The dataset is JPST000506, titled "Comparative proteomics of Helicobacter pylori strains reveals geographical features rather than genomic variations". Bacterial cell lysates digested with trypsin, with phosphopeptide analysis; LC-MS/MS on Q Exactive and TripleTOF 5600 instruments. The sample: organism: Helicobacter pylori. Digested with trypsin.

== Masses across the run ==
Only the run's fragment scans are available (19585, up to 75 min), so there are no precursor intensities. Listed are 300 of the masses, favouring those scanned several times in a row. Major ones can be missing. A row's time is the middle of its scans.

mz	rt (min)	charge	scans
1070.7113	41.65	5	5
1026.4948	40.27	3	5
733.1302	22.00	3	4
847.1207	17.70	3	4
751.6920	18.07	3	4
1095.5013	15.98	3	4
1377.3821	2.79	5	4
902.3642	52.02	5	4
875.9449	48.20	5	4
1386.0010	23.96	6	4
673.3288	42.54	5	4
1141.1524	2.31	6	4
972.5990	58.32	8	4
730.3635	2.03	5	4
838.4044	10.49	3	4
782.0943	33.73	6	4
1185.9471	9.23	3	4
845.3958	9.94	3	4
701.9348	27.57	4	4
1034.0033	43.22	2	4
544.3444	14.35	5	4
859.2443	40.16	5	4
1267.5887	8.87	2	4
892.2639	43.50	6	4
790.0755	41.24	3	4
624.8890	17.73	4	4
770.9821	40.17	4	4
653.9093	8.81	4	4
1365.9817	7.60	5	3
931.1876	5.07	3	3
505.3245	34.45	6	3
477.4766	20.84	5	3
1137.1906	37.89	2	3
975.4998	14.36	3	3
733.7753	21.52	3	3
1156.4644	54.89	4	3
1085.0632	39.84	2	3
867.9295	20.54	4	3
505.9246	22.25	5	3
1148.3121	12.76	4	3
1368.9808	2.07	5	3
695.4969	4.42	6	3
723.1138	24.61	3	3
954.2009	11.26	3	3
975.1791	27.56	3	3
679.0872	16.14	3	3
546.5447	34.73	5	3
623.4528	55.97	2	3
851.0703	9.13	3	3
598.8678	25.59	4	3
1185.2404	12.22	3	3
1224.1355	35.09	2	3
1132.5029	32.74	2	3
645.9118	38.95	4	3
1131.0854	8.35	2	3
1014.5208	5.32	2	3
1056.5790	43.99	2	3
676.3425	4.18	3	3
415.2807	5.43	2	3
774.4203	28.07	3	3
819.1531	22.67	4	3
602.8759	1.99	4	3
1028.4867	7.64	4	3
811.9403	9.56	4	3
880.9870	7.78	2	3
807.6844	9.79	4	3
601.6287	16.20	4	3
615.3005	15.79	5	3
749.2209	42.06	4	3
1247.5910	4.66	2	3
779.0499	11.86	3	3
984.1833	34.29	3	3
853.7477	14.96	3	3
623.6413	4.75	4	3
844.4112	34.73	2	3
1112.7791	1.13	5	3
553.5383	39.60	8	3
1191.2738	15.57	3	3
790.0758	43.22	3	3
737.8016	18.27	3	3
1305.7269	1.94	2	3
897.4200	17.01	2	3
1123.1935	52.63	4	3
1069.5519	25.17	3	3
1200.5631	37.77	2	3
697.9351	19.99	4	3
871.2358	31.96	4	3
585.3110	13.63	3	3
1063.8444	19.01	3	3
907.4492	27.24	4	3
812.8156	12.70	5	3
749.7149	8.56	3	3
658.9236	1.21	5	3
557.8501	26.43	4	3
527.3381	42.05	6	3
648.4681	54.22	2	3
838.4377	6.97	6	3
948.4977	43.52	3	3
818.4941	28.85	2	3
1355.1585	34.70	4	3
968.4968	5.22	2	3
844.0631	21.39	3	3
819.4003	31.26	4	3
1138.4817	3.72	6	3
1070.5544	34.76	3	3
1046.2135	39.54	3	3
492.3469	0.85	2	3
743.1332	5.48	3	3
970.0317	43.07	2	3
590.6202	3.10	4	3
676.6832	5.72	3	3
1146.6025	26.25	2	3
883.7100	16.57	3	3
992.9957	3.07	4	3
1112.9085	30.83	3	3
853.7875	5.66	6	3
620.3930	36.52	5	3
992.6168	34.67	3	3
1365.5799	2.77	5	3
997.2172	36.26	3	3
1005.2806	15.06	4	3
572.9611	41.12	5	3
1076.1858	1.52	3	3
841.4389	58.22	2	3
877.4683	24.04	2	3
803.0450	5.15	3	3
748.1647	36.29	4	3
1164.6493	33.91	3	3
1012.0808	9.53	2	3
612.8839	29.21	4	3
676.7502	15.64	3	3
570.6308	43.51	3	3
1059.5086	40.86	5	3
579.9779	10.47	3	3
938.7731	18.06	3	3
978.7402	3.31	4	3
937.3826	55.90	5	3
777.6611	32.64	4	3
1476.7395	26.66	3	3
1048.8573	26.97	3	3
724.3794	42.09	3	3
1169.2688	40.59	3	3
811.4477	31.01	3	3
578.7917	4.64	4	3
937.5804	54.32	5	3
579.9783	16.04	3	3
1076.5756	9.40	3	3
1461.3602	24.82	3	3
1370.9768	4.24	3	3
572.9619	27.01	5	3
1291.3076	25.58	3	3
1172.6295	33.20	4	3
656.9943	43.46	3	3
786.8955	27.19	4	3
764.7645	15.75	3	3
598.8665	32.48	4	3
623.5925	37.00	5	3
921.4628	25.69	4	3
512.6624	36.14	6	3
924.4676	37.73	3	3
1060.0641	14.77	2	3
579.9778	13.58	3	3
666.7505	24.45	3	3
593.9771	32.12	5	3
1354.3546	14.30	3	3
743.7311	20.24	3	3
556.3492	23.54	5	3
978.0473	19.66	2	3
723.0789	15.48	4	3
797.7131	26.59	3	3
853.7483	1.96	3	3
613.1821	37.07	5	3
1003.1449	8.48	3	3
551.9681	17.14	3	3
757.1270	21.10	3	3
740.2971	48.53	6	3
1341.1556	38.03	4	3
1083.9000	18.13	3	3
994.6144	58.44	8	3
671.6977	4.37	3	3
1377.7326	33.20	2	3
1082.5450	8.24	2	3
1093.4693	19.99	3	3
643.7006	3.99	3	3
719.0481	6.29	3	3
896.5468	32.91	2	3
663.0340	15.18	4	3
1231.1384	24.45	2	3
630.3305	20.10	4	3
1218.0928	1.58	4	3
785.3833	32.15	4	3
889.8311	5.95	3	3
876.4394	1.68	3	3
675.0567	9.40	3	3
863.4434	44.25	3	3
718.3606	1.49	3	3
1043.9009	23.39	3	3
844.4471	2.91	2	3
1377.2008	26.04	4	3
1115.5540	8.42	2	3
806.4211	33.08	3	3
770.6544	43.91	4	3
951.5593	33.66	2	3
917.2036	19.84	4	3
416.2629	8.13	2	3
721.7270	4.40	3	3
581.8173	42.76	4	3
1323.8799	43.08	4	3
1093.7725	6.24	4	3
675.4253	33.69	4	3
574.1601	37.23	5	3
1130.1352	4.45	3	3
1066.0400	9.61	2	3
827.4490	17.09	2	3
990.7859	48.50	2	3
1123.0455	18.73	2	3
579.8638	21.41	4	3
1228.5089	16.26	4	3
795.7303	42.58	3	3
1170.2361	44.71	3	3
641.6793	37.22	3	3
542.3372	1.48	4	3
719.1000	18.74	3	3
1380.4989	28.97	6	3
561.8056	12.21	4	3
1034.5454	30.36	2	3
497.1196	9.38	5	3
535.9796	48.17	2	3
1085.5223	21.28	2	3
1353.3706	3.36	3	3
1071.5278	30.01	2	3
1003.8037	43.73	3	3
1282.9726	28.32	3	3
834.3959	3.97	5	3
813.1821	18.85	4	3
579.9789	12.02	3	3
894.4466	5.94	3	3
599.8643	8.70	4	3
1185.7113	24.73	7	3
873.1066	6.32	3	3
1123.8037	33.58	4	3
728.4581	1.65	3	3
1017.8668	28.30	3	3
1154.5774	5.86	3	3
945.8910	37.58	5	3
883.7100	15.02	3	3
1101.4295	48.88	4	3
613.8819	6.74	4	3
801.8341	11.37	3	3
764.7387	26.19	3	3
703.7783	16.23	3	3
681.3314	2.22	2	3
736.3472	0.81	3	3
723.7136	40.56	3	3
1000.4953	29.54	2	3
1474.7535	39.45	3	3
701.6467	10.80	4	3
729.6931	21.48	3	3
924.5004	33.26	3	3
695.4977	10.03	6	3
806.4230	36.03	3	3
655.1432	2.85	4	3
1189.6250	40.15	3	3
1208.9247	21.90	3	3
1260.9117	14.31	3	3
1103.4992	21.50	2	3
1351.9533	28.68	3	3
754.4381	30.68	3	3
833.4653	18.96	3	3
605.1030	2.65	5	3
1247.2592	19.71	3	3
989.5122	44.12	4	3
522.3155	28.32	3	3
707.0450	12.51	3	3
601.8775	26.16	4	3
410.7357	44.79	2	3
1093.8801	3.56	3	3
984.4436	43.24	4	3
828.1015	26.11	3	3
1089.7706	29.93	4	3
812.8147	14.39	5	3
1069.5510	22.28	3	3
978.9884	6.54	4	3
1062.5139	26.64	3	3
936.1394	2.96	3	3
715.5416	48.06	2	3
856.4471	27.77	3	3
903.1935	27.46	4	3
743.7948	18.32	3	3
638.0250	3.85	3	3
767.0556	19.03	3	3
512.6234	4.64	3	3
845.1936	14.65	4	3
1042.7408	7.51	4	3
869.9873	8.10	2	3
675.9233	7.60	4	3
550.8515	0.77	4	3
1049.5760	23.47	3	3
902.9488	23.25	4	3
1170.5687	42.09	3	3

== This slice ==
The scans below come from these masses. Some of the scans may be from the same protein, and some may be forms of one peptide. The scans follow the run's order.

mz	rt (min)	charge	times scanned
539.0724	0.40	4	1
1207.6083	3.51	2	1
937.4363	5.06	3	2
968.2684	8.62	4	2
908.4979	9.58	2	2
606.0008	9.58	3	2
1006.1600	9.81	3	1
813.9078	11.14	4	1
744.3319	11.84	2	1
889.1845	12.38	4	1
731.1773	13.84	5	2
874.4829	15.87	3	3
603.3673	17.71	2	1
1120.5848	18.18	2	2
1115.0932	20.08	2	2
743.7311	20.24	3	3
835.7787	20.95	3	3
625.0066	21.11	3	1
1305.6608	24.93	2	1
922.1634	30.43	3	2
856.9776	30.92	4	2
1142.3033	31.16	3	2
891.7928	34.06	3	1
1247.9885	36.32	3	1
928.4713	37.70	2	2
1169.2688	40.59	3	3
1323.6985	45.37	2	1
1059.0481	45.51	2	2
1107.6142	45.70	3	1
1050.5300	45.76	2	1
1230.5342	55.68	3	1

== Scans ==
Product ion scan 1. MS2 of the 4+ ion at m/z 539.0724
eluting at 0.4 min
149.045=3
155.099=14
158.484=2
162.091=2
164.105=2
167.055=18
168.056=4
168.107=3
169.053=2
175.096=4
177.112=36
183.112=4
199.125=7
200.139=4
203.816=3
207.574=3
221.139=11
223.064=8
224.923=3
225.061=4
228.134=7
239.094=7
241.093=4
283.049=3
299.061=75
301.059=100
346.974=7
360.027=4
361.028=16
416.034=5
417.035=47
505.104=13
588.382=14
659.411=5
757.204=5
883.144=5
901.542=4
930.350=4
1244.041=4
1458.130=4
Shortlist:
- INLNETIKNLVELATLARK: uncertain
Ions assigned:
ion	m/z
y5	588.382
y6 +A	659.411
y8 +EL	901.542
b2 +IN	228.134
a2	200.139

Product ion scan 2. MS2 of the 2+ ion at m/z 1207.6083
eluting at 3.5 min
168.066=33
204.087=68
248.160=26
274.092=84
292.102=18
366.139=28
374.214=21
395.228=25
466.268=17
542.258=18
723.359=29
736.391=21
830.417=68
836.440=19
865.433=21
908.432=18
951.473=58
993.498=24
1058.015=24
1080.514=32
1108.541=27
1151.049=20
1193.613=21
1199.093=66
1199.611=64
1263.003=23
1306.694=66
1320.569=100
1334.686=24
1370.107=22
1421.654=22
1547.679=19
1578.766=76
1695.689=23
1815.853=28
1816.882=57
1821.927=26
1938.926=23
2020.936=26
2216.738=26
Shortlist:
- LSVGIEHEQDLLEDLEQAFTK: secure
Ions assigned:
ion	m/z
y2 +TK	248.160
y3 +F	395.228
y4 +A	466.268
y6 +EQ	723.359
y7 +L	836.440
y8 +D	951.473
y9 +E	1080.514
y10 +L	1193.613
y11 +L	1306.694
y15	1815.853
y15++	908.432
y18++ +GIE	1058.015
y20++ +SV	1151.049
b7	736.391
b8 +E	865.433
b9 +Q	993.498
b10 +D	1108.541
b12 +LL	1334.686
b14 +ED	1578.766
prec-NH3++	1199.093

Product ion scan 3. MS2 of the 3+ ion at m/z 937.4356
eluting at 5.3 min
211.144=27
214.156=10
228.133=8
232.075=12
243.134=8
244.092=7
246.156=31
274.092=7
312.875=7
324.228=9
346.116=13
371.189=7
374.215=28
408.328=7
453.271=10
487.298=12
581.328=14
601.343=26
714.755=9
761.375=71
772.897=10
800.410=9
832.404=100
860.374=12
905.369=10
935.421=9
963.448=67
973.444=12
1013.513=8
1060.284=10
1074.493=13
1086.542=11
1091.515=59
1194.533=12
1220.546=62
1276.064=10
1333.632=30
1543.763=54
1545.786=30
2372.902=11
Shortlist:
- C[Carbamidomethyl]ANEETSLNFTPLLEQMAC[Carbamidomethyl]NLQAR: secure
Ions assigned:
ion	m/z
y2 +AR	246.156
y3 +Q	374.215
y4 +L	487.298
y5 +N	601.343
y6 +C[Carbamidomethyl]	761.375
y7 +A	832.404
y8 +M	963.448
y9 +Q	1091.515
y10 +E	1220.546
y11 +L	1333.632
y13 +PL	1543.763
b2 +C[Carbamidomethyl]A	232.075
b3 +N	346.116
b8	905.369
y9-NH3	1074.493
int(PL)	211.144
int(LN)	228.133
int(LE)	243.134
int(NE)	244.092
int(PLL)	324.228
int(PLLE)	453.271
int(PLLEQ)	581.328

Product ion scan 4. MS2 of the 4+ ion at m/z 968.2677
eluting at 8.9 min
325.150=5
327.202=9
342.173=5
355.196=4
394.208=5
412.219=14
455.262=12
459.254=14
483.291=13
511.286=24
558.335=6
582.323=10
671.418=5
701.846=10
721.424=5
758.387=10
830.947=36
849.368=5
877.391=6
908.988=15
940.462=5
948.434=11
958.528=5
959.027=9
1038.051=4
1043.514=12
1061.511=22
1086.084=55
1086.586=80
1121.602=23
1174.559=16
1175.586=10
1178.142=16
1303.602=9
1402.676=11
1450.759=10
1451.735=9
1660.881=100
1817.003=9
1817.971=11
Shortlist:
- LVESFDDAAILNNLLAPSAVGVPITC[Carbamidomethyl]YQNIITGPRK: probable
Ions assigned:
ion	m/z
y5	558.335
y6 +I	671.418
y12	1450.759
y14 +PI	1660.881
y14++	830.947
y16++ +GV	908.988
y17++ +V	958.528
y20++ +PSA	1086.084
y21++ +A	1121.602
y22++ +L	1178.142
b8	877.391
b9 +A	948.434
b10 +I	1061.511
b13 +LNN	1402.676
b10-H2O	1043.514
int(AVGV)	327.202
int(PSAV)	355.196
int(PSAVG)	412.219
int(ILNN)	455.262
int(PSAVGV)	511.286
y17++ isotope	959.027
y20++ isotope	1086.586

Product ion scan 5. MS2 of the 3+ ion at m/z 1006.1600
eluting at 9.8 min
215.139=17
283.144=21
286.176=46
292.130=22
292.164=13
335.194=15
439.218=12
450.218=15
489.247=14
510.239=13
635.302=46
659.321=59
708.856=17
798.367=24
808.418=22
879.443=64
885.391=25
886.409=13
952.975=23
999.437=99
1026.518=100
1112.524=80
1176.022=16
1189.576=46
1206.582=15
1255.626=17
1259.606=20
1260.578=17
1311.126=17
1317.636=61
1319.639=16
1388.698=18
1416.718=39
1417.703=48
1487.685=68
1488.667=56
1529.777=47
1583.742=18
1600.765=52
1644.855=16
Shortlist:
- YFNVRGAAFYQVINNFINSYGQDTSK: secure
Ions assigned:
ion	m/z
y3 +TSK	335.194
y4 +D	450.218
y6 +GQ	635.302
y7 +Y	798.367
y8 +S	885.391
y9 +N	999.437
y10 +I	1112.524
y11 +F	1259.606
y13 +NN	1487.685
y14 +I	1600.765
b7	808.418
b8 +A	879.443
b9 +F	1026.518
b10 +Y	1189.576
b11 +Q	1317.636
b11++	659.321
b12 +V	1416.718
b12++	708.856
b13 +I	1529.777
b16++ +NNF	952.975
y14-NH3	1583.742
a2	283.144
int(YQ)	292.130
int(INNF)	489.247
int(AFYQ)	510.239

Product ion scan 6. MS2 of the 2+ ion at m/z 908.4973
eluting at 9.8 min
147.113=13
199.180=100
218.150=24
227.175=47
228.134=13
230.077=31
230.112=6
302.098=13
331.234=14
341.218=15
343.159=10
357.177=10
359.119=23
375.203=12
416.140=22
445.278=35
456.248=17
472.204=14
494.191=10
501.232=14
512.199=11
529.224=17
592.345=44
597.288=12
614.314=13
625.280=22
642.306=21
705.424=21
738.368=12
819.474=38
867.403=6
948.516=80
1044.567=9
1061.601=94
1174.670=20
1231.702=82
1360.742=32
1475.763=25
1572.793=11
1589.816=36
Shortlist:
- IINDEGLLENIFNLAK: secure
Ions assigned:
ion	m/z
y1 +K	147.113
y2 +A	218.150
y3 +L	331.234
y4 +N	445.278
y5 +F	592.345
y6 +I	705.424
y7 +N	819.474
y8 +E	948.516
y9 +L	1061.601
y10 +L	1174.670
y11 +G	1231.702
y12 +E	1360.742
y13 +D	1475.763
y14 +N	1589.816
b2 +II	227.175
b3 +N	341.218
b4 +D	456.248
b6 +EG	642.306
y9-NH3	1044.567
y14-NH3	1572.793
b6-NH3	625.280
b7-NH3	738.368
a2	199.180
a6	614.314
int(IN)	228.134
int(ND)	230.077
int(DEG)	302.098
int(IND)	343.159
int(LEN)	357.177
int(NDE)	359.119
int(NIF)	375.203
int(NDEG)	416.140
int(INDE)	472.204

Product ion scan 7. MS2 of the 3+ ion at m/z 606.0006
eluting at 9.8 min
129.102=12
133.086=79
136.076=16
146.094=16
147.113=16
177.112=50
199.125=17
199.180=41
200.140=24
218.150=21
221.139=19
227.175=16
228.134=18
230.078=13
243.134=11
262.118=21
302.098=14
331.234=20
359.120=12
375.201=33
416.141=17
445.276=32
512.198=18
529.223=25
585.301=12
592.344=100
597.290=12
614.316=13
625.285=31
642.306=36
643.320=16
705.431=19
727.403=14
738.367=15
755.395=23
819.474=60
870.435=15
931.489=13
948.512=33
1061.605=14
The same neutral mass as scan 6, in a different charge state and at about the same time. The peaks in common include scan 6's y2, y3, y4, y5, y6, y7, y8 and y9.
Shortlist:
- IINDEGLLENIFNLAK: secure
Ions assigned:
ion	m/z
y1 +K	147.113
y2 +A	218.150
y3 +L	331.234
y4 +N	445.276
y5 +F	592.344
y6 +I	705.431
y7 +N	819.474
y8 +E	948.512
y9 +L	1061.605
b2 +II	227.175
b6	642.306
b7 +L	755.395
y1-H2O	129.102
y2-H2O	200.140
y8-NH3	931.489
b6-NH3	625.285
b7-NH3	738.367
a2	199.180
a6	614.316
a7	727.403
int(IN)	228.134
int(ND)	230.078
int(LE)	243.134
int(FN)	262.118
int(DEG)	302.098
int(NDE)	359.120
int(NIF)	375.201
int(NDEG)	416.141

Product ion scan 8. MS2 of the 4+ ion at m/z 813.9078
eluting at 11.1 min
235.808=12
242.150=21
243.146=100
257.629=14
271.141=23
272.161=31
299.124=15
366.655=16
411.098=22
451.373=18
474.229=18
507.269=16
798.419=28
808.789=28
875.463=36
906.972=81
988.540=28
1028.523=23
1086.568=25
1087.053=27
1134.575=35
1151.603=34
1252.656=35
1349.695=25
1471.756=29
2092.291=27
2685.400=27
Shortlist:
- SIAYGIAQSC[Carbamidomethyl]FNQGATLAFTYLNESLEKR: uncertain
Ions assigned:
ion	m/z
y7	875.463
y8 +L	988.540
y9 +Y	1151.603
y10 +T	1252.656
y16++	906.972
b3 +SIA	272.161
y9-NH3	1134.575
b5-H2O	474.229
int(GIA)	242.150

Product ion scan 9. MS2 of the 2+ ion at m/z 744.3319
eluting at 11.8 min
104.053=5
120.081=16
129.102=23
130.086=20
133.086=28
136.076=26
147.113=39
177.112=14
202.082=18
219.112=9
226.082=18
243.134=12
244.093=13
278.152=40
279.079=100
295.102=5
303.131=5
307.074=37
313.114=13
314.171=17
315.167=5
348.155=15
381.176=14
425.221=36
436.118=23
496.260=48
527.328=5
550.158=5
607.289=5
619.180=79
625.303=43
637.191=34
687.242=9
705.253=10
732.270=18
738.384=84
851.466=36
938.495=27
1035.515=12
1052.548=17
Shortlist: unassigned

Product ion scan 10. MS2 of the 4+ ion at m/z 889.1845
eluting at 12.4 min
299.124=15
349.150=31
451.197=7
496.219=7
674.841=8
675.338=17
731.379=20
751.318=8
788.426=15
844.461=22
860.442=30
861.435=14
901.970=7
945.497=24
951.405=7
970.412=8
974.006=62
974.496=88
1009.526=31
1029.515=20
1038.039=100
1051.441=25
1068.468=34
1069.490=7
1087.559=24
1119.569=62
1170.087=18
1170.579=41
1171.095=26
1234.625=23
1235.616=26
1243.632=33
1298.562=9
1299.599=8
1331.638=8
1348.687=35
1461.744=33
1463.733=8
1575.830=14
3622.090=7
Shortlist:
- SNFFNSASNVFTYGAGSDLLLNFINGGSNQNRK: secure
Ions assigned:
ion	m/z
y8	860.442
y10 +IN	1087.559
y11 +F	1234.625
y12 +N	1348.687
y12++	674.841
y13 +L	1461.744
y13++	731.379
y15++ +LL	844.461
y16++ +D	901.970
y17++ +S	945.497
y18++ +G	974.006
y19++ +A	1009.526
y20++ +G	1038.039
y21++ +Y	1119.569
y22++ +T	1170.087
y23++ +F	1243.632
b3 +SNF	349.150
b4 +F	496.219
b10	1068.468
y12-NH3	1331.638
y20-NH3++	1029.515
y28-H2O++	1463.733
b7-NH3	751.318
b9-H2O	951.405
b10-NH3	1051.441
b12-H2O	1298.562
y22++ isotope	1170.579

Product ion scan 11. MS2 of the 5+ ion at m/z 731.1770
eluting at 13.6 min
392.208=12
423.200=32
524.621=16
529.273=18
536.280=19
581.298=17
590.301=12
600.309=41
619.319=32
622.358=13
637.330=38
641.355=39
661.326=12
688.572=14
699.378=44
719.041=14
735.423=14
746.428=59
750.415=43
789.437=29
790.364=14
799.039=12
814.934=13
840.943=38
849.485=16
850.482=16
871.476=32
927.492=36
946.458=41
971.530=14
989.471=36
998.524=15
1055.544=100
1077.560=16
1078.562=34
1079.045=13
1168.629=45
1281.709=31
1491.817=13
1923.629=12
Shortlist:
- DHGLLTIVDNTFATPYC[Carbamidomethyl]QNPLLLGADIVAHSGTK: secure
Ions assigned:
ion	m/z
y4	392.208
y5 +H	529.273
y6 +A	600.309
y7 +V	699.378
y9 +DI	927.492
y10 +A	998.524
y11 +G	1055.544
y12 +L	1168.629
y13 +L	1281.709
y13++	641.355
y15++ +PL	746.428
y20++	1077.560
b4	423.200
b5 +L	536.280
b6 +T	637.330
b7 +I	750.415
b8 +V	849.485
b10 +DN	1078.562
b11++ +T	590.301
b6-H2O	619.319
b11-H2O++	581.298
b8 isotope	850.482

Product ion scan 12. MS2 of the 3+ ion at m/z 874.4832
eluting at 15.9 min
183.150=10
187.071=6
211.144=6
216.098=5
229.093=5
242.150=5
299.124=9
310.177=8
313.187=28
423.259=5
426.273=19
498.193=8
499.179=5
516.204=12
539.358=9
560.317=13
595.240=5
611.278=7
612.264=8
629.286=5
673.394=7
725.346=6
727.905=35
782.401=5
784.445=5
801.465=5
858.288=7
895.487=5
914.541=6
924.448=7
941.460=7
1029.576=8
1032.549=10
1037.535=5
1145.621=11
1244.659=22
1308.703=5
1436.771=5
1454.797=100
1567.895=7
Shortlist:
- DANNTLIQALIPISQDLQIHIYK: secure
Ions assigned:
ion	m/z
y2 +YK	310.177
y3 +I	423.259
y4 +H	560.317
y5 +I	673.394
y6 +Q	801.465
y7 +L	914.541
y8 +D	1029.576
y10 +SQ	1244.659
y12 +PI	1454.797
y12++	727.905
y13 +I	1567.895
y13++	784.445
b2 +DA	187.071
b5 +NNT	516.204
b6 +L	629.286
b9 +IQA	941.460
y12-H2O	1436.771
b5-H2O	498.193
b5-NH3	499.179
b6-H2O	611.278
b6-NH3	612.264
b7-NH3	725.346
b9-NH3	924.448
b10-NH3	1037.535
int(IP-CO)	183.150
int(IP)	211.144
int(NT)	216.098
int(NN)	229.093
int(IQ)	242.150
int(IQA)	313.187
int(LIQA)	426.273

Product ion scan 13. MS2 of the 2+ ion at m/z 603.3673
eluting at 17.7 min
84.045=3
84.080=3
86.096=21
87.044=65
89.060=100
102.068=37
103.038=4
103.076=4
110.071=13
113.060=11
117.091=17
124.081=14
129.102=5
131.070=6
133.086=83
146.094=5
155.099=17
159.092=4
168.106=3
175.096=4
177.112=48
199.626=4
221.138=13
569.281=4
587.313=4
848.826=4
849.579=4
Shortlist: no peptide assigned

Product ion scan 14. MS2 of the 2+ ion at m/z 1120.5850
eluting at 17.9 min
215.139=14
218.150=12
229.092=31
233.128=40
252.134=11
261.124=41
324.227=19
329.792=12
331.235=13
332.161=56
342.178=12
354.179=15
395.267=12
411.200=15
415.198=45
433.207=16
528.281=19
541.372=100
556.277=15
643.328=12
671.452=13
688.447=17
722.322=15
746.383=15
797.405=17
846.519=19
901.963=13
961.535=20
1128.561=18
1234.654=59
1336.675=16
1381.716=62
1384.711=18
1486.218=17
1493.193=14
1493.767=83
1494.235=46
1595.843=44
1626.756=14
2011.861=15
Shortlist:
- EIAPYATLFC[Carbamidomethyl]IDASFPILAK: secure
Ions assigned:
ion	m/z
y2 +AK	218.150
y3 +L	331.235
y5 +PI	541.372
y6 +F	688.447
y8 +AS	846.519
y9 +D	961.535
y11 +C[Carbamidomethyl]I	1234.654
y12 +F	1381.716
y14 +TL	1595.843
b7	746.383
b5-H2O	556.277
a2	215.139
int(PIL)	324.227
int(APY)	332.161
int(PILA)	395.267
int(PYAT)	433.207

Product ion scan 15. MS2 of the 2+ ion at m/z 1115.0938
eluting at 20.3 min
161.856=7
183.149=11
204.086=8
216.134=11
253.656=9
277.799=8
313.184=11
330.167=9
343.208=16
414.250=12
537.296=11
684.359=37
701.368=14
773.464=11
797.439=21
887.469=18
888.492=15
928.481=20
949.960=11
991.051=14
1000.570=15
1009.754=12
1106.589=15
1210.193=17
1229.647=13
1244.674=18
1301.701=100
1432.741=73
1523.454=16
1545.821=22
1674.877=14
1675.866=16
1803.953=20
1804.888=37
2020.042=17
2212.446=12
Shortlist:
- LPSKEELMGMLLSVWTAPAR: secure
Ions assigned:
ion	m/z
y3 +PAR	343.208
y4 +A	414.250
y6 +WT	701.368
y8 +SV	887.469
y9 +L	1000.570
y11 +ML	1244.674
y12 +G	1301.701
y13 +M	1432.741
y14 +L	1545.821
y15 +E	1674.877
b6	684.359
b7 +L	797.439
b8 +M	928.481
b11 +GML	1229.647
b5-H2O	537.296
a2	183.149
prec-NH3++	1106.589
int(SK)	216.134
int(PSK)	313.184

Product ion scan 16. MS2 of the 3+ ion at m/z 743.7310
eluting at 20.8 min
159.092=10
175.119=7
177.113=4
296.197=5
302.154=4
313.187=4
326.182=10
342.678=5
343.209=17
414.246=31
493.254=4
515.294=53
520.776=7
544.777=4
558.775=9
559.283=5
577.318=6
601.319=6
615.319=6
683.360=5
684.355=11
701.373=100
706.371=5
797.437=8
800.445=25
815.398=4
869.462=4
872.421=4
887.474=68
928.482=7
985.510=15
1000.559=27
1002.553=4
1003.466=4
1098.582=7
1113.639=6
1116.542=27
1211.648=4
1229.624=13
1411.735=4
Same neutral mass as scan 15, at another charge and at about the same time. Recurring here: scan 15's b7, b8, b11, y3, y4, y6, y8 and y9.
Shortlist:
- LPSKEELMGMLLSVWTAPAR: secure
Ions assigned:
ion	m/z
y1 +R	175.119
y3 +PA	343.209
y4 +A	414.246
y5 +T	515.294
y6 +W	701.373
y7 +V	800.445
y8 +S	887.474
y9 +L	1000.559
y10 +L	1113.639
b6	684.355
b7 +L	797.437
b8 +M	928.482
b9 +G	985.510
b9++	493.254
b10 +M	1116.542
b10++	558.775
b11 +L	1229.624
b11++	615.319
y3-NH3	326.182
y6-H2O	683.360
y8-H2O	869.462
b13-H2O	1411.735
b13-H2O++	706.371
int(LMG)	302.154
int(PSK)	313.187
immonium W	159.092

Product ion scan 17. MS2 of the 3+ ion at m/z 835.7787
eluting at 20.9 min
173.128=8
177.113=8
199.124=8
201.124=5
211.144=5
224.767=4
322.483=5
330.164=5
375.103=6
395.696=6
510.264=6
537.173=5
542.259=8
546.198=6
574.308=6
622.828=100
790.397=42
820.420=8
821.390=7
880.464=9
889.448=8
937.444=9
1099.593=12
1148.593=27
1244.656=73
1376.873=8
Shortlist:
- SLFETLESQIIPPLFPTETSQK: probable
Ions assigned:
ion	m/z
y7	790.397
y7++	395.696
y8 +F	937.444
y10++ +PL	574.308
y11 +P	1244.656
y11++	622.828
b2 +SL	201.124
b7	820.420
b10 +SQI	1148.593
b8-H2O	889.448
a2	173.128
int(IP)	211.144

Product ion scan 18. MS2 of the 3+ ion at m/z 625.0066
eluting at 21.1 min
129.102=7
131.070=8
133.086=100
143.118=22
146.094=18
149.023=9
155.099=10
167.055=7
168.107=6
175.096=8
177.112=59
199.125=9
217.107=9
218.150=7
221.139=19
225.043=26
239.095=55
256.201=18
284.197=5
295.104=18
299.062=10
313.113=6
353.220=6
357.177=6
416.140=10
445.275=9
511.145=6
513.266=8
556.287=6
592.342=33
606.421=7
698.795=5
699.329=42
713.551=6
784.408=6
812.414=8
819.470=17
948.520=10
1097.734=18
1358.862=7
Against scan 6, this peptide measures about 57.02 Da heavier. Shared peaks include that scan's y2, y4, y5, y7 and y8. Moved by the same mass: that scan's b2 to 284.197, b4 to 513.266, b6 to 699.329.
Shortlist:
- [Carbamidomethyl]-IINDEGLLENIFNLAK: favoured
Ions assigned:
ion	m/z
y2 +AK	218.150
y4 +NL	445.275
y5 +F	592.342
y6++ +I	353.220
y7 +N	819.470
y8 +E	948.520
b2 +[Carbamidomethyl]-II	284.197
b4 +ND	513.266
b6 +EG	699.329
b7 +L	812.414
y1-H2O	129.102
a1	143.118
a2	256.201
int(LEN)	357.177
int(NDEG)	416.140

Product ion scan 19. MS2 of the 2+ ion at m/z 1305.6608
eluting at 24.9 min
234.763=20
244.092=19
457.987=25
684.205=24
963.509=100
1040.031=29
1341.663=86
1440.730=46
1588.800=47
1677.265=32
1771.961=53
Shortlist:
- LDQYYGVLAFVTNYPNLYDTLK: uncertain
Ions assigned:
ion	m/z
y8	963.509
y11 +TNY	1341.663
y12 +V	1440.730
y15 +LAF	1771.961
int(DQ)	244.092

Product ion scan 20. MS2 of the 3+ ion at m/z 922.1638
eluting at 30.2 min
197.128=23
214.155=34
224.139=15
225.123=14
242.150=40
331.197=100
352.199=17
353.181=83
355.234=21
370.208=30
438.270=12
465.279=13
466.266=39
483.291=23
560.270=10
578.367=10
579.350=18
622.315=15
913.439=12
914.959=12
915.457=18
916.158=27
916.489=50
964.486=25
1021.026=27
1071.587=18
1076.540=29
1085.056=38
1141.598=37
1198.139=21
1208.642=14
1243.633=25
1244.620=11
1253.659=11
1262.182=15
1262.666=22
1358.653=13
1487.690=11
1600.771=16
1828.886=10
Shortlist:
- QLQLIQLVEVLEDGDERLINDPSK: secure
Ions assigned:
ion	m/z
y3 +PSK	331.197
y5 +ND	560.270
y9	1071.587
y11 +GD	1243.633
y11++	622.315
y12 +D	1358.653
y13 +E	1487.690
y14 +L	1600.771
y16 +EV	1828.886
y16++	914.959
y17++ +V	964.486
y18++ +L	1021.026
y19++ +Q	1085.056
y20++ +I	1141.598
y21++ +L	1198.139
y22++ +Q	1262.182
b2 +QL	242.150
b3 +Q	370.208
b4 +L	483.291
y19-NH3++	1076.540
y22-NH3++	1253.659
b2-H2O	224.139
b2-NH3	225.123
b3-H2O	352.199
b3-NH3	353.181
b4-H2O	465.279
b4-NH3	466.266
b5-H2O	578.367
b5-NH3	579.350
b21-H2O++	1208.642
a2	214.155
prec-H2O+++	916.158
prec-NH3+++	916.489
int(LQL)	355.234
y16++ isotope	915.457

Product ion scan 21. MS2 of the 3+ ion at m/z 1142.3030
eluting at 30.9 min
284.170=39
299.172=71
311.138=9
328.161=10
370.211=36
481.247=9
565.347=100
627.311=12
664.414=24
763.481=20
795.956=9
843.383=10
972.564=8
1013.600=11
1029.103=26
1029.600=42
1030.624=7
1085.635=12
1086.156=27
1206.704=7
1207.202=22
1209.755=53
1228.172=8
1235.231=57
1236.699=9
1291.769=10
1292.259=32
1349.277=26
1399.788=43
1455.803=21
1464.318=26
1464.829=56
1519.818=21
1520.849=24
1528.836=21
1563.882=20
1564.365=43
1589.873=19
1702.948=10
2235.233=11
Shortlist:
- GIQAQETDLGELIIQLINEHPVHIVVPAIHK: secure
Ions assigned:
ion	m/z
y2 +HK	284.170
y5 +PAI	565.347
y6 +V	664.414
y7 +V	763.481
y11	1209.755
y14 +NEH	1589.873
y15 +I	1702.948
y17++ +QL	972.564
y18++ +I	1029.103
y19++ +I	1085.635
y21++ +EL	1206.704
y22++ +G	1235.231
y23++ +L	1291.769
y24++ +D	1349.277
y25++ +T	1399.788
y26++ +E	1464.318
y28++ +AQ	1563.882
b3 +GIQ	299.172
b4 +A	370.211
b6 +QE	627.311
b8 +TD	843.383
y26-NH3++	1455.803
y27-NH3++	1519.818
b5-NH3	481.247
int(QAQ)	328.161
y18++ isotope	1029.600
y26++ isotope	1464.829

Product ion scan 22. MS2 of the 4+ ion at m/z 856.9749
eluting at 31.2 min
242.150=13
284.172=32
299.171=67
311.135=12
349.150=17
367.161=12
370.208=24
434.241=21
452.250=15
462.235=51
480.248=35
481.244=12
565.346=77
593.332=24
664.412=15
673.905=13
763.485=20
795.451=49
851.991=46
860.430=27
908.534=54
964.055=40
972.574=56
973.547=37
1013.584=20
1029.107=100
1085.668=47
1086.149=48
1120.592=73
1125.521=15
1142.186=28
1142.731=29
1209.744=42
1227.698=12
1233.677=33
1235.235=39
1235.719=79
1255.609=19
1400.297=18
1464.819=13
Same neutral mass as scan 21, in a different charge state and at about the same time. Recurring here: scan 21's b3, b4, y2, y5, y6, y7, y11 and y18++.
Shortlist:
- GIQAQETDLGELIIQLINEHPVHIVVPAIHK: probable
Ions assigned:
ion	m/z
y2 +HK	284.172
y5 +PAI	565.346
y6 +V	664.412
y7 +V	763.485
y11	1209.744
y12++ +H	673.905
y14++ +NE	795.451
y15++ +I	851.991
y16++ +L	908.534
y18++ +IQ	1029.107
y20++ +LI	1142.186
b3 +GIQ	299.171
b4 +A	370.208
b12	1255.609
y17-NH3++	964.055
b5-NH3	481.244
int(IQ)	242.150

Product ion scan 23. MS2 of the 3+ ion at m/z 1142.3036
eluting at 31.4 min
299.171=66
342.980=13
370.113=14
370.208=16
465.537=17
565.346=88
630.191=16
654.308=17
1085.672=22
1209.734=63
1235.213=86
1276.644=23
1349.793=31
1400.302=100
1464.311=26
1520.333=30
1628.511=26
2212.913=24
The same precursor as scan 21. Recurring here: scan 21's b3, b4, y5, y11, y22++ and y26++.
Shortlist:
- GIQAQETDLGELIIQLINEHPVHIVVPAIHK: uncertain
Ions assigned:
ion	m/z
y5	565.346
y11	1209.734
y22++	1235.213
y26++	1464.311
b3 +GIQ	299.171
b4 +A	370.208

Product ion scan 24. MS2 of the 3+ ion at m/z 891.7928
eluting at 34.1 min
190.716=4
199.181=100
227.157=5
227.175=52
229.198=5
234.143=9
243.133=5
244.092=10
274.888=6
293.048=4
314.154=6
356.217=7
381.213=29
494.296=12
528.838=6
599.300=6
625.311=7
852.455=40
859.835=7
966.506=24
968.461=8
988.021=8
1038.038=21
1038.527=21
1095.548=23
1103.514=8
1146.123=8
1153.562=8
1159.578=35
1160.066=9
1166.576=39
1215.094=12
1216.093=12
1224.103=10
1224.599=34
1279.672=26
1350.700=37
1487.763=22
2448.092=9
Shortlist:
- LLENETMELLHAIAENPNFLFSK: secure
Ions assigned:
ion	m/z
y2 +SK	234.143
y3 +F	381.213
y4 +L	494.296
y7 +PNF	852.455
y8 +N	966.506
y9 +E	1095.548
y10 +A	1166.576
y11 +I	1279.672
y12 +A	1350.700
y13 +H	1487.763
y18++	1038.038
y20++ +NE	1159.578
y21++ +E	1224.103
b2 +LL	227.175
b3 +E	356.217
b5 +NE	599.300
y21-H2O++	1215.094
a2	199.181
int(LE)	243.133
int(EN)	244.092

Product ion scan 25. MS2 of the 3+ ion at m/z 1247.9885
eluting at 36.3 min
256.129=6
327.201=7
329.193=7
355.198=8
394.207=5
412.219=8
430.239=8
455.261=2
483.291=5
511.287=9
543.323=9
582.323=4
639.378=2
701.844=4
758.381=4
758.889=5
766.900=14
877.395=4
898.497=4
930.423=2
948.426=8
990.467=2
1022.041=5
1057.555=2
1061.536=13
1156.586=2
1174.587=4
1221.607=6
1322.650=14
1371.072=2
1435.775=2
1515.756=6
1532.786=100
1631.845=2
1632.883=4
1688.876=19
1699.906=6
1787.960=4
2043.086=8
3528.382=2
Compared with scan 4, this peptide measures about 128.10 Da lighter. Shared peaks include that scan's b8 and b9. Moved by the same mass, divided by the ion's charge: that scan's y5 to 430.239 (y4 here), y6 to 543.323 (y5 here), y12 to 1322.650 (y11 here), y14 to 1532.786 (y13 here), y14++ to 766.900 (y13++ here).
Shortlist:
- LVESFDDAAILNNLLAPSAVGVPITC[Carbamidomethyl]YQNIITGPR: secure
Ions assigned:
ion	m/z
y3 +GPR	329.193
y4 +T	430.239
y5 +I	543.323
y8 +QNI	898.497
y10 +C[Carbamidomethyl]Y	1221.607
y11 +T	1322.650
y13 +PI	1532.786
y13++	766.900
y14 +V	1631.845
y15 +G	1688.876
y16 +V	1787.960
y19 +PSA	2043.086
y19++	1022.041
y20++ +A	1057.555
b8	877.395
b9 +A	948.426
b10 +I	1061.536
b11 +L	1174.587
b14 +NNL	1515.756
b16 +LA	1699.906
y6-NH3	639.378
y13-NH3++	758.381
b9-H2O	930.423
b11-H2O	1156.586
int(APS)	256.129
int(AVGV)	327.201
int(PSAV)	355.198
int(PSAVG)	412.219
int(ILNN)	455.261
int(PSAVGV)	511.287
y13-NH3++ isotope	758.889

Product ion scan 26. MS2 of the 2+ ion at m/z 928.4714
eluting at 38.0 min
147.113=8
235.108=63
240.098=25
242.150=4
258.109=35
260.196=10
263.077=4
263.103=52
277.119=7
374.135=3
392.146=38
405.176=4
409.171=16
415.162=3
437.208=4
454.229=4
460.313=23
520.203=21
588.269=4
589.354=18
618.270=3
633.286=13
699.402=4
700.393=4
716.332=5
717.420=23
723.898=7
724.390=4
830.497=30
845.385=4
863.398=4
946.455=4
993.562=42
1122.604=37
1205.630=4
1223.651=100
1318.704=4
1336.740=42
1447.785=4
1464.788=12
Shortlist:
- DFEQLTEYLQESLLK: secure
Ions assigned:
ion	m/z
y1 +K	147.113
y2 +L	260.196
y4 +SL	460.313
y5 +E	589.354
y6 +Q	717.420
y7 +L	830.497
y8 +Y	993.562
y9 +E	1122.604
y10 +T	1223.651
y11 +L	1336.740
y12 +Q	1464.788
b2 +DF	263.103
b3 +E	392.146
b4 +Q	520.203
b5 +L	633.286
y6-H2O	699.402
y6-NH3	700.393
y10-H2O	1205.630
y12-H2O++	723.898
y12-NH3++	724.390
b3-H2O	374.135
b6-H2O	716.332
a2	235.108
int(EQ-H2O)	240.098
int(QL)	242.150
int(EQ)	258.109
int(FE)	277.119
int(FEQ)	405.176

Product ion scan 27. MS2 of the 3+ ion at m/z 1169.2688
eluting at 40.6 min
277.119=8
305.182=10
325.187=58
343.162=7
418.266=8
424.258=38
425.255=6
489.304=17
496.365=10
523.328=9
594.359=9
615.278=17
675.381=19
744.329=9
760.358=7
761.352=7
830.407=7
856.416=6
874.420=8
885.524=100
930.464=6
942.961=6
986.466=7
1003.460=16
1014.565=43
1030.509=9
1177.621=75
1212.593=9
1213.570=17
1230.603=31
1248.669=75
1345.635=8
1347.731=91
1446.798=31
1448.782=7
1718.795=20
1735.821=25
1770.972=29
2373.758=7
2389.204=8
Shortlist:
- EFLNEQLENIDLNYPNLVVAYEPIWAIGTK: secure
Ions assigned:
ion	m/z
y3 +GTK	305.182
y4 +I	418.266
y5 +A	489.304
y6 +W	675.381
y8 +PI	885.524
y9 +E	1014.565
y10 +Y	1177.621
y11 +A	1248.669
y12 +V	1347.731
y13 +V	1446.798
y16 +PNL	1770.972
b2 +EF	277.119
b6	761.352
b7 +L	874.420
b8 +E	1003.460
b10 +NI	1230.603
b11 +D	1345.635
b14 +LNY	1735.821
b5-H2O	615.278
b6-NH3	744.329
b7-H2O	856.416
b10-H2O	1212.593
b10-NH3	1213.570
b14-NH3	1718.795
int(PNL)	325.187
int(NID)	343.162
int(PNLV)	424.258
int(PNLVV)	523.328
int(PNLVVA)	594.359

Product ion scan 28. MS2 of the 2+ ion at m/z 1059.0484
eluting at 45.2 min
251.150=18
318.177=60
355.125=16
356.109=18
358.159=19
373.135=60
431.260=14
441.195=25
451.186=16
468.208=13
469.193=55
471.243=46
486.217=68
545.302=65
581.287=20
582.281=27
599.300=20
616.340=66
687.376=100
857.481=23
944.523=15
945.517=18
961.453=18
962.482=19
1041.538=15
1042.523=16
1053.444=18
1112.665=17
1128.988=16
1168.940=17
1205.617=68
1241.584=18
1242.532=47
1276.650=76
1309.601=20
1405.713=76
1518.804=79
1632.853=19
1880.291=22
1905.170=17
Shortlist:
- QDELLLEAFNSAVAANIGNK: secure
Ions assigned:
ion	m/z
y3 +GNK	318.177
y4 +I	431.260
y5 +N	545.302
y6 +A	616.340
y7 +A	687.376
y9 +AV	857.481
y10 +S	944.523
y12 +FN	1205.617
y13 +A	1276.650
y14 +E	1405.713
y15 +L	1518.804
b3 +QDE	373.135
b4 +L	486.217
b5 +L	599.300
b3-H2O	355.125
b3-NH3	356.109
b4-H2O	468.208
b4-NH3	469.193
b5-H2O	581.287
b5-NH3	582.281
int(DEL)	358.159
int(DELL)	471.243

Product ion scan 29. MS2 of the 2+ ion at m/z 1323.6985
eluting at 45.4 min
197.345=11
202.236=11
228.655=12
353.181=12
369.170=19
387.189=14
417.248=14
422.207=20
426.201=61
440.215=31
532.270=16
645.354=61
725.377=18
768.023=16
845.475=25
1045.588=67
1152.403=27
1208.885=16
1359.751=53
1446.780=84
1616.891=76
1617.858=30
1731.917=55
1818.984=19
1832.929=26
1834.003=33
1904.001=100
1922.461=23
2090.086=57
Shortlist:
- EAGLSVSVATDGLSSNISLSLLDELR: probable
Ions assigned:
ion	m/z
y3 +ELR	417.248
y4 +D	532.270
y5 +L	645.354
y7 +SL	845.475
y9 +SL	1045.588
y12 +SNI	1359.751
y13 +S	1446.780
y15 +GL	1616.891
y16 +D	1731.917
y18 +AT	1904.001
y20 +SV	2090.086
b4-H2O	353.181
b5-H2O	440.215
b8-H2O	725.377
int(VATD)	387.189

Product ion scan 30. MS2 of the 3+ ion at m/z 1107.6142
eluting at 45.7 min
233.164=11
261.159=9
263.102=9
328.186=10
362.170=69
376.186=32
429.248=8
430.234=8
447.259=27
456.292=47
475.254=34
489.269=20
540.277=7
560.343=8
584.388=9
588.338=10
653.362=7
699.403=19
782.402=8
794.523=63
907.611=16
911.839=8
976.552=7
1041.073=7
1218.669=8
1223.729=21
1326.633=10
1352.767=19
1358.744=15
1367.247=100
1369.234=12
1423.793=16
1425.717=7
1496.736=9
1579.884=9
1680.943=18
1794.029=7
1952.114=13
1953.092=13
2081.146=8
Shortlist: not identified

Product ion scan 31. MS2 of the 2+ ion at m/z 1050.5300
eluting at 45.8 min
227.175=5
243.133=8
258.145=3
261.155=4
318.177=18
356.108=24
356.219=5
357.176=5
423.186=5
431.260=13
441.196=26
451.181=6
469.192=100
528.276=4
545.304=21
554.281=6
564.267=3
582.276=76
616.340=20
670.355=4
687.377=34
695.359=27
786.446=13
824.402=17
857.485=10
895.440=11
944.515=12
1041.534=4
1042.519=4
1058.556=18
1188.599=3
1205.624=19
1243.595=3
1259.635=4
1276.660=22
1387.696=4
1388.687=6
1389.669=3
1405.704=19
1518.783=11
Against scan 28, the neutral mass is about 17.04 Da lighter. Shared peaks include that scan's y6, y7, y9, y10, y12, y13, y14 and y15. Shifted by that mass: scan 28's b3 to 356.108, b4 to 469.192, b5 to 582.276.
Shortlist:
- [Gln->pyro-Glu]-QDELLLEAFNSAVAANIGNK: probable
Ions assigned:
ion	m/z
y2 +NK	261.155
y3 +G	318.177
y4 +I	431.260
y5 +N	545.304
y6 +A	616.340
y7 +A	687.377
y8 +V	786.446
y9 +A	857.485
y10 +S	944.515
y11 +N	1058.556
y12 +F	1205.624
y13 +A	1276.660
y14 +E	1405.704
y15 +L	1518.783
b3 +[Gln->pyro-Glu]-QDE	356.108
b4 +L	469.192
b5 +L	582.276
b6 +L	695.359
b7 +E	824.402
b8 +A	895.440
y5-NH3	528.276
y7-NH3	670.355
y12-NH3	1188.599
y13-NH3	1259.635
y14-H2O	1387.696
y14-NH3	1388.687
b4-H2O	451.181
b5-H2O	564.267
a4	441.196
a5	554.281
prec-H2O++	1041.534
int(LL)	227.175
int(EL)	243.133
int(SAV)	258.145
int(ELL)	356.219

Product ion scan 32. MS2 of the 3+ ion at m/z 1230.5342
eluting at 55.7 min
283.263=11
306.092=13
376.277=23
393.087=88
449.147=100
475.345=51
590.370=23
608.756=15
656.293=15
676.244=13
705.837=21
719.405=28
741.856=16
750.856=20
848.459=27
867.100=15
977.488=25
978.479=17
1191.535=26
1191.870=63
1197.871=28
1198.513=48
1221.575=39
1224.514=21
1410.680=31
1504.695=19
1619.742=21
Shortlist: no confident match

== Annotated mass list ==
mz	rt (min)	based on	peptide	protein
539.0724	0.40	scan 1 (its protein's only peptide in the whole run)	INLNETIKNLVELATLARK (uncertain)	motA, if the peptide is right (rests on one peptide)
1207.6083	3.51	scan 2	LSVGIEHEQDLLEDLEQAFTK	a variant or close relative of metB
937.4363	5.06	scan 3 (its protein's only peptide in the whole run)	C[Carbamidomethyl]ANEETSLNFTPLLEQMAC[Carbamidomethyl]NLQAR	Protein hydE (A0AAE7ASX4) (rests on one peptide)
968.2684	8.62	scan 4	LVESFDDAAILNNLLAPSAVGVPITC[Carbamidomethyl]YQNIITGPRK	Iron-sulfur cluster-binding protein (A0A438W3E0)
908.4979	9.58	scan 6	IINDEGLLENIFNLAK	a variant or close relative of Type I restriction enzyme endonuclease subunit (A0AAE7P846)
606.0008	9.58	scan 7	IINDEGLLENIFNLAK	a variant or close relative of Type I restriction enzyme endonuclease subunit (A0AAE7P846)
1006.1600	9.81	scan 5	YFNVRGAAFYQVINNFINSYGQDTSK	Heme transporter BhuA (A0AAD1DAA1)
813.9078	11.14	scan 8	SIAYGIAQSC[Carbamidomethyl]FNQGATLAFTYLNESLEKR (uncertain)	fabI, if the peptide is right
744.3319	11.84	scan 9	unassigned	-
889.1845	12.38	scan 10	SNFFNSASNVFTYGAGSDLLLNFINGGSNQNRK	Outer membrane protein (A0A7K1NYW6)
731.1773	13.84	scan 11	DHGLLTIVDNTFATPYC[Carbamidomethyl]QNPLLLGADIVAHSGTK	a variant or close relative of metB
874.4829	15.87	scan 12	DANNTLIQALIPISQDLQIHIYK	csd1
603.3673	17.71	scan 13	unassigned	-
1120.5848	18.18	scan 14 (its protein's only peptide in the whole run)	EIAPYATLFC[Carbamidomethyl]IDASFPILAK	Motility associated factor glycosyltransferase family protein (A0AB74KLI6) (rests on one peptide)
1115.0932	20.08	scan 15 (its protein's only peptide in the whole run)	LPSKEELMGMLLSVWTAPAR	rplJ (rests on one peptide)
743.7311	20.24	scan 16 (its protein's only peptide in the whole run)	LPSKEELMGMLLSVWTAPAR	rplJ (rests on one peptide)
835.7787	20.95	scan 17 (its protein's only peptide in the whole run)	SLFETLESQIIPPLFPTETSQK	a variant or close relative of rpoN (rests on one peptide)
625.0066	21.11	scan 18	[Carbamidomethyl]-IINDEGLLENIFNLAK (uncertain)	a variant or close relative of Type I restriction enzyme endonuclease subunit (A0AAE7P846), if the peptide is right
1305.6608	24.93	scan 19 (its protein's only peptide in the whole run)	LDQYYGVLAFVTNYPNLYDTLK (uncertain)	Peptidase (A0A1A9HDN1), if the peptide is right (rests on one peptide)
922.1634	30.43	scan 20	QLQLIQLVEVLEDGDERLINDPSK	a variant or close relative of nusA
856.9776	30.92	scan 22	GIQAQETDLGELIIQLINEHPVHIVVPAIHK	Iron-sulfur cluster-binding protein (A0A438W3E0)
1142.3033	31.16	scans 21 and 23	GIQAQETDLGELIIQLINEHPVHIVVPAIHK	Iron-sulfur cluster-binding protein (A0A438W3E0)
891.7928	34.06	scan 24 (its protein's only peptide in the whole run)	LLENETMELLHAIAENPNFLFSK	a variant or close relative of cagS (rests on one peptide)
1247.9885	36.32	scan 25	LVESFDDAAILNNLLAPSAVGVPITC[Carbamidomethyl]YQNIITGPR	Iron-sulfur cluster-binding protein (A0A438W3E0)
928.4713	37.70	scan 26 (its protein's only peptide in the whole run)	DFEQLTEYLQESLLK	gmhB (rests on one peptide)
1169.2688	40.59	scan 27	EFLNEQLENIDLNYPNLVVAYEPIWAIGTK	tpiA
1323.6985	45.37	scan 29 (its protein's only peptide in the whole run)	EAGLSVSVATDGLSSNISLSLLDELR	HP_0267 (rests on one peptide)
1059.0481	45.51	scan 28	QDELLLEAFNSAVAANIGNK	alpA
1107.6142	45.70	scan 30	unassigned	-
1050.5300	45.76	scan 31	[Gln->pyro-Glu]-QDELLLEAFNSAVAANIGNK	alpA
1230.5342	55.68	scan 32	unassigned	-

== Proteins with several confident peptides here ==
- Scans 2 and 11: 2 peptides of Cystathionine gamma-synthase (metB, Q9ZMW7) or of its close relatives.
- Scans 4, 21, 22 and 25: 3 peptides of Iron-sulfur cluster-binding protein (DD776_01115, A0A438W3E0). These scans cover residues 131-161 and 245-280 of its 481 residues. Scan 23 may belong here too.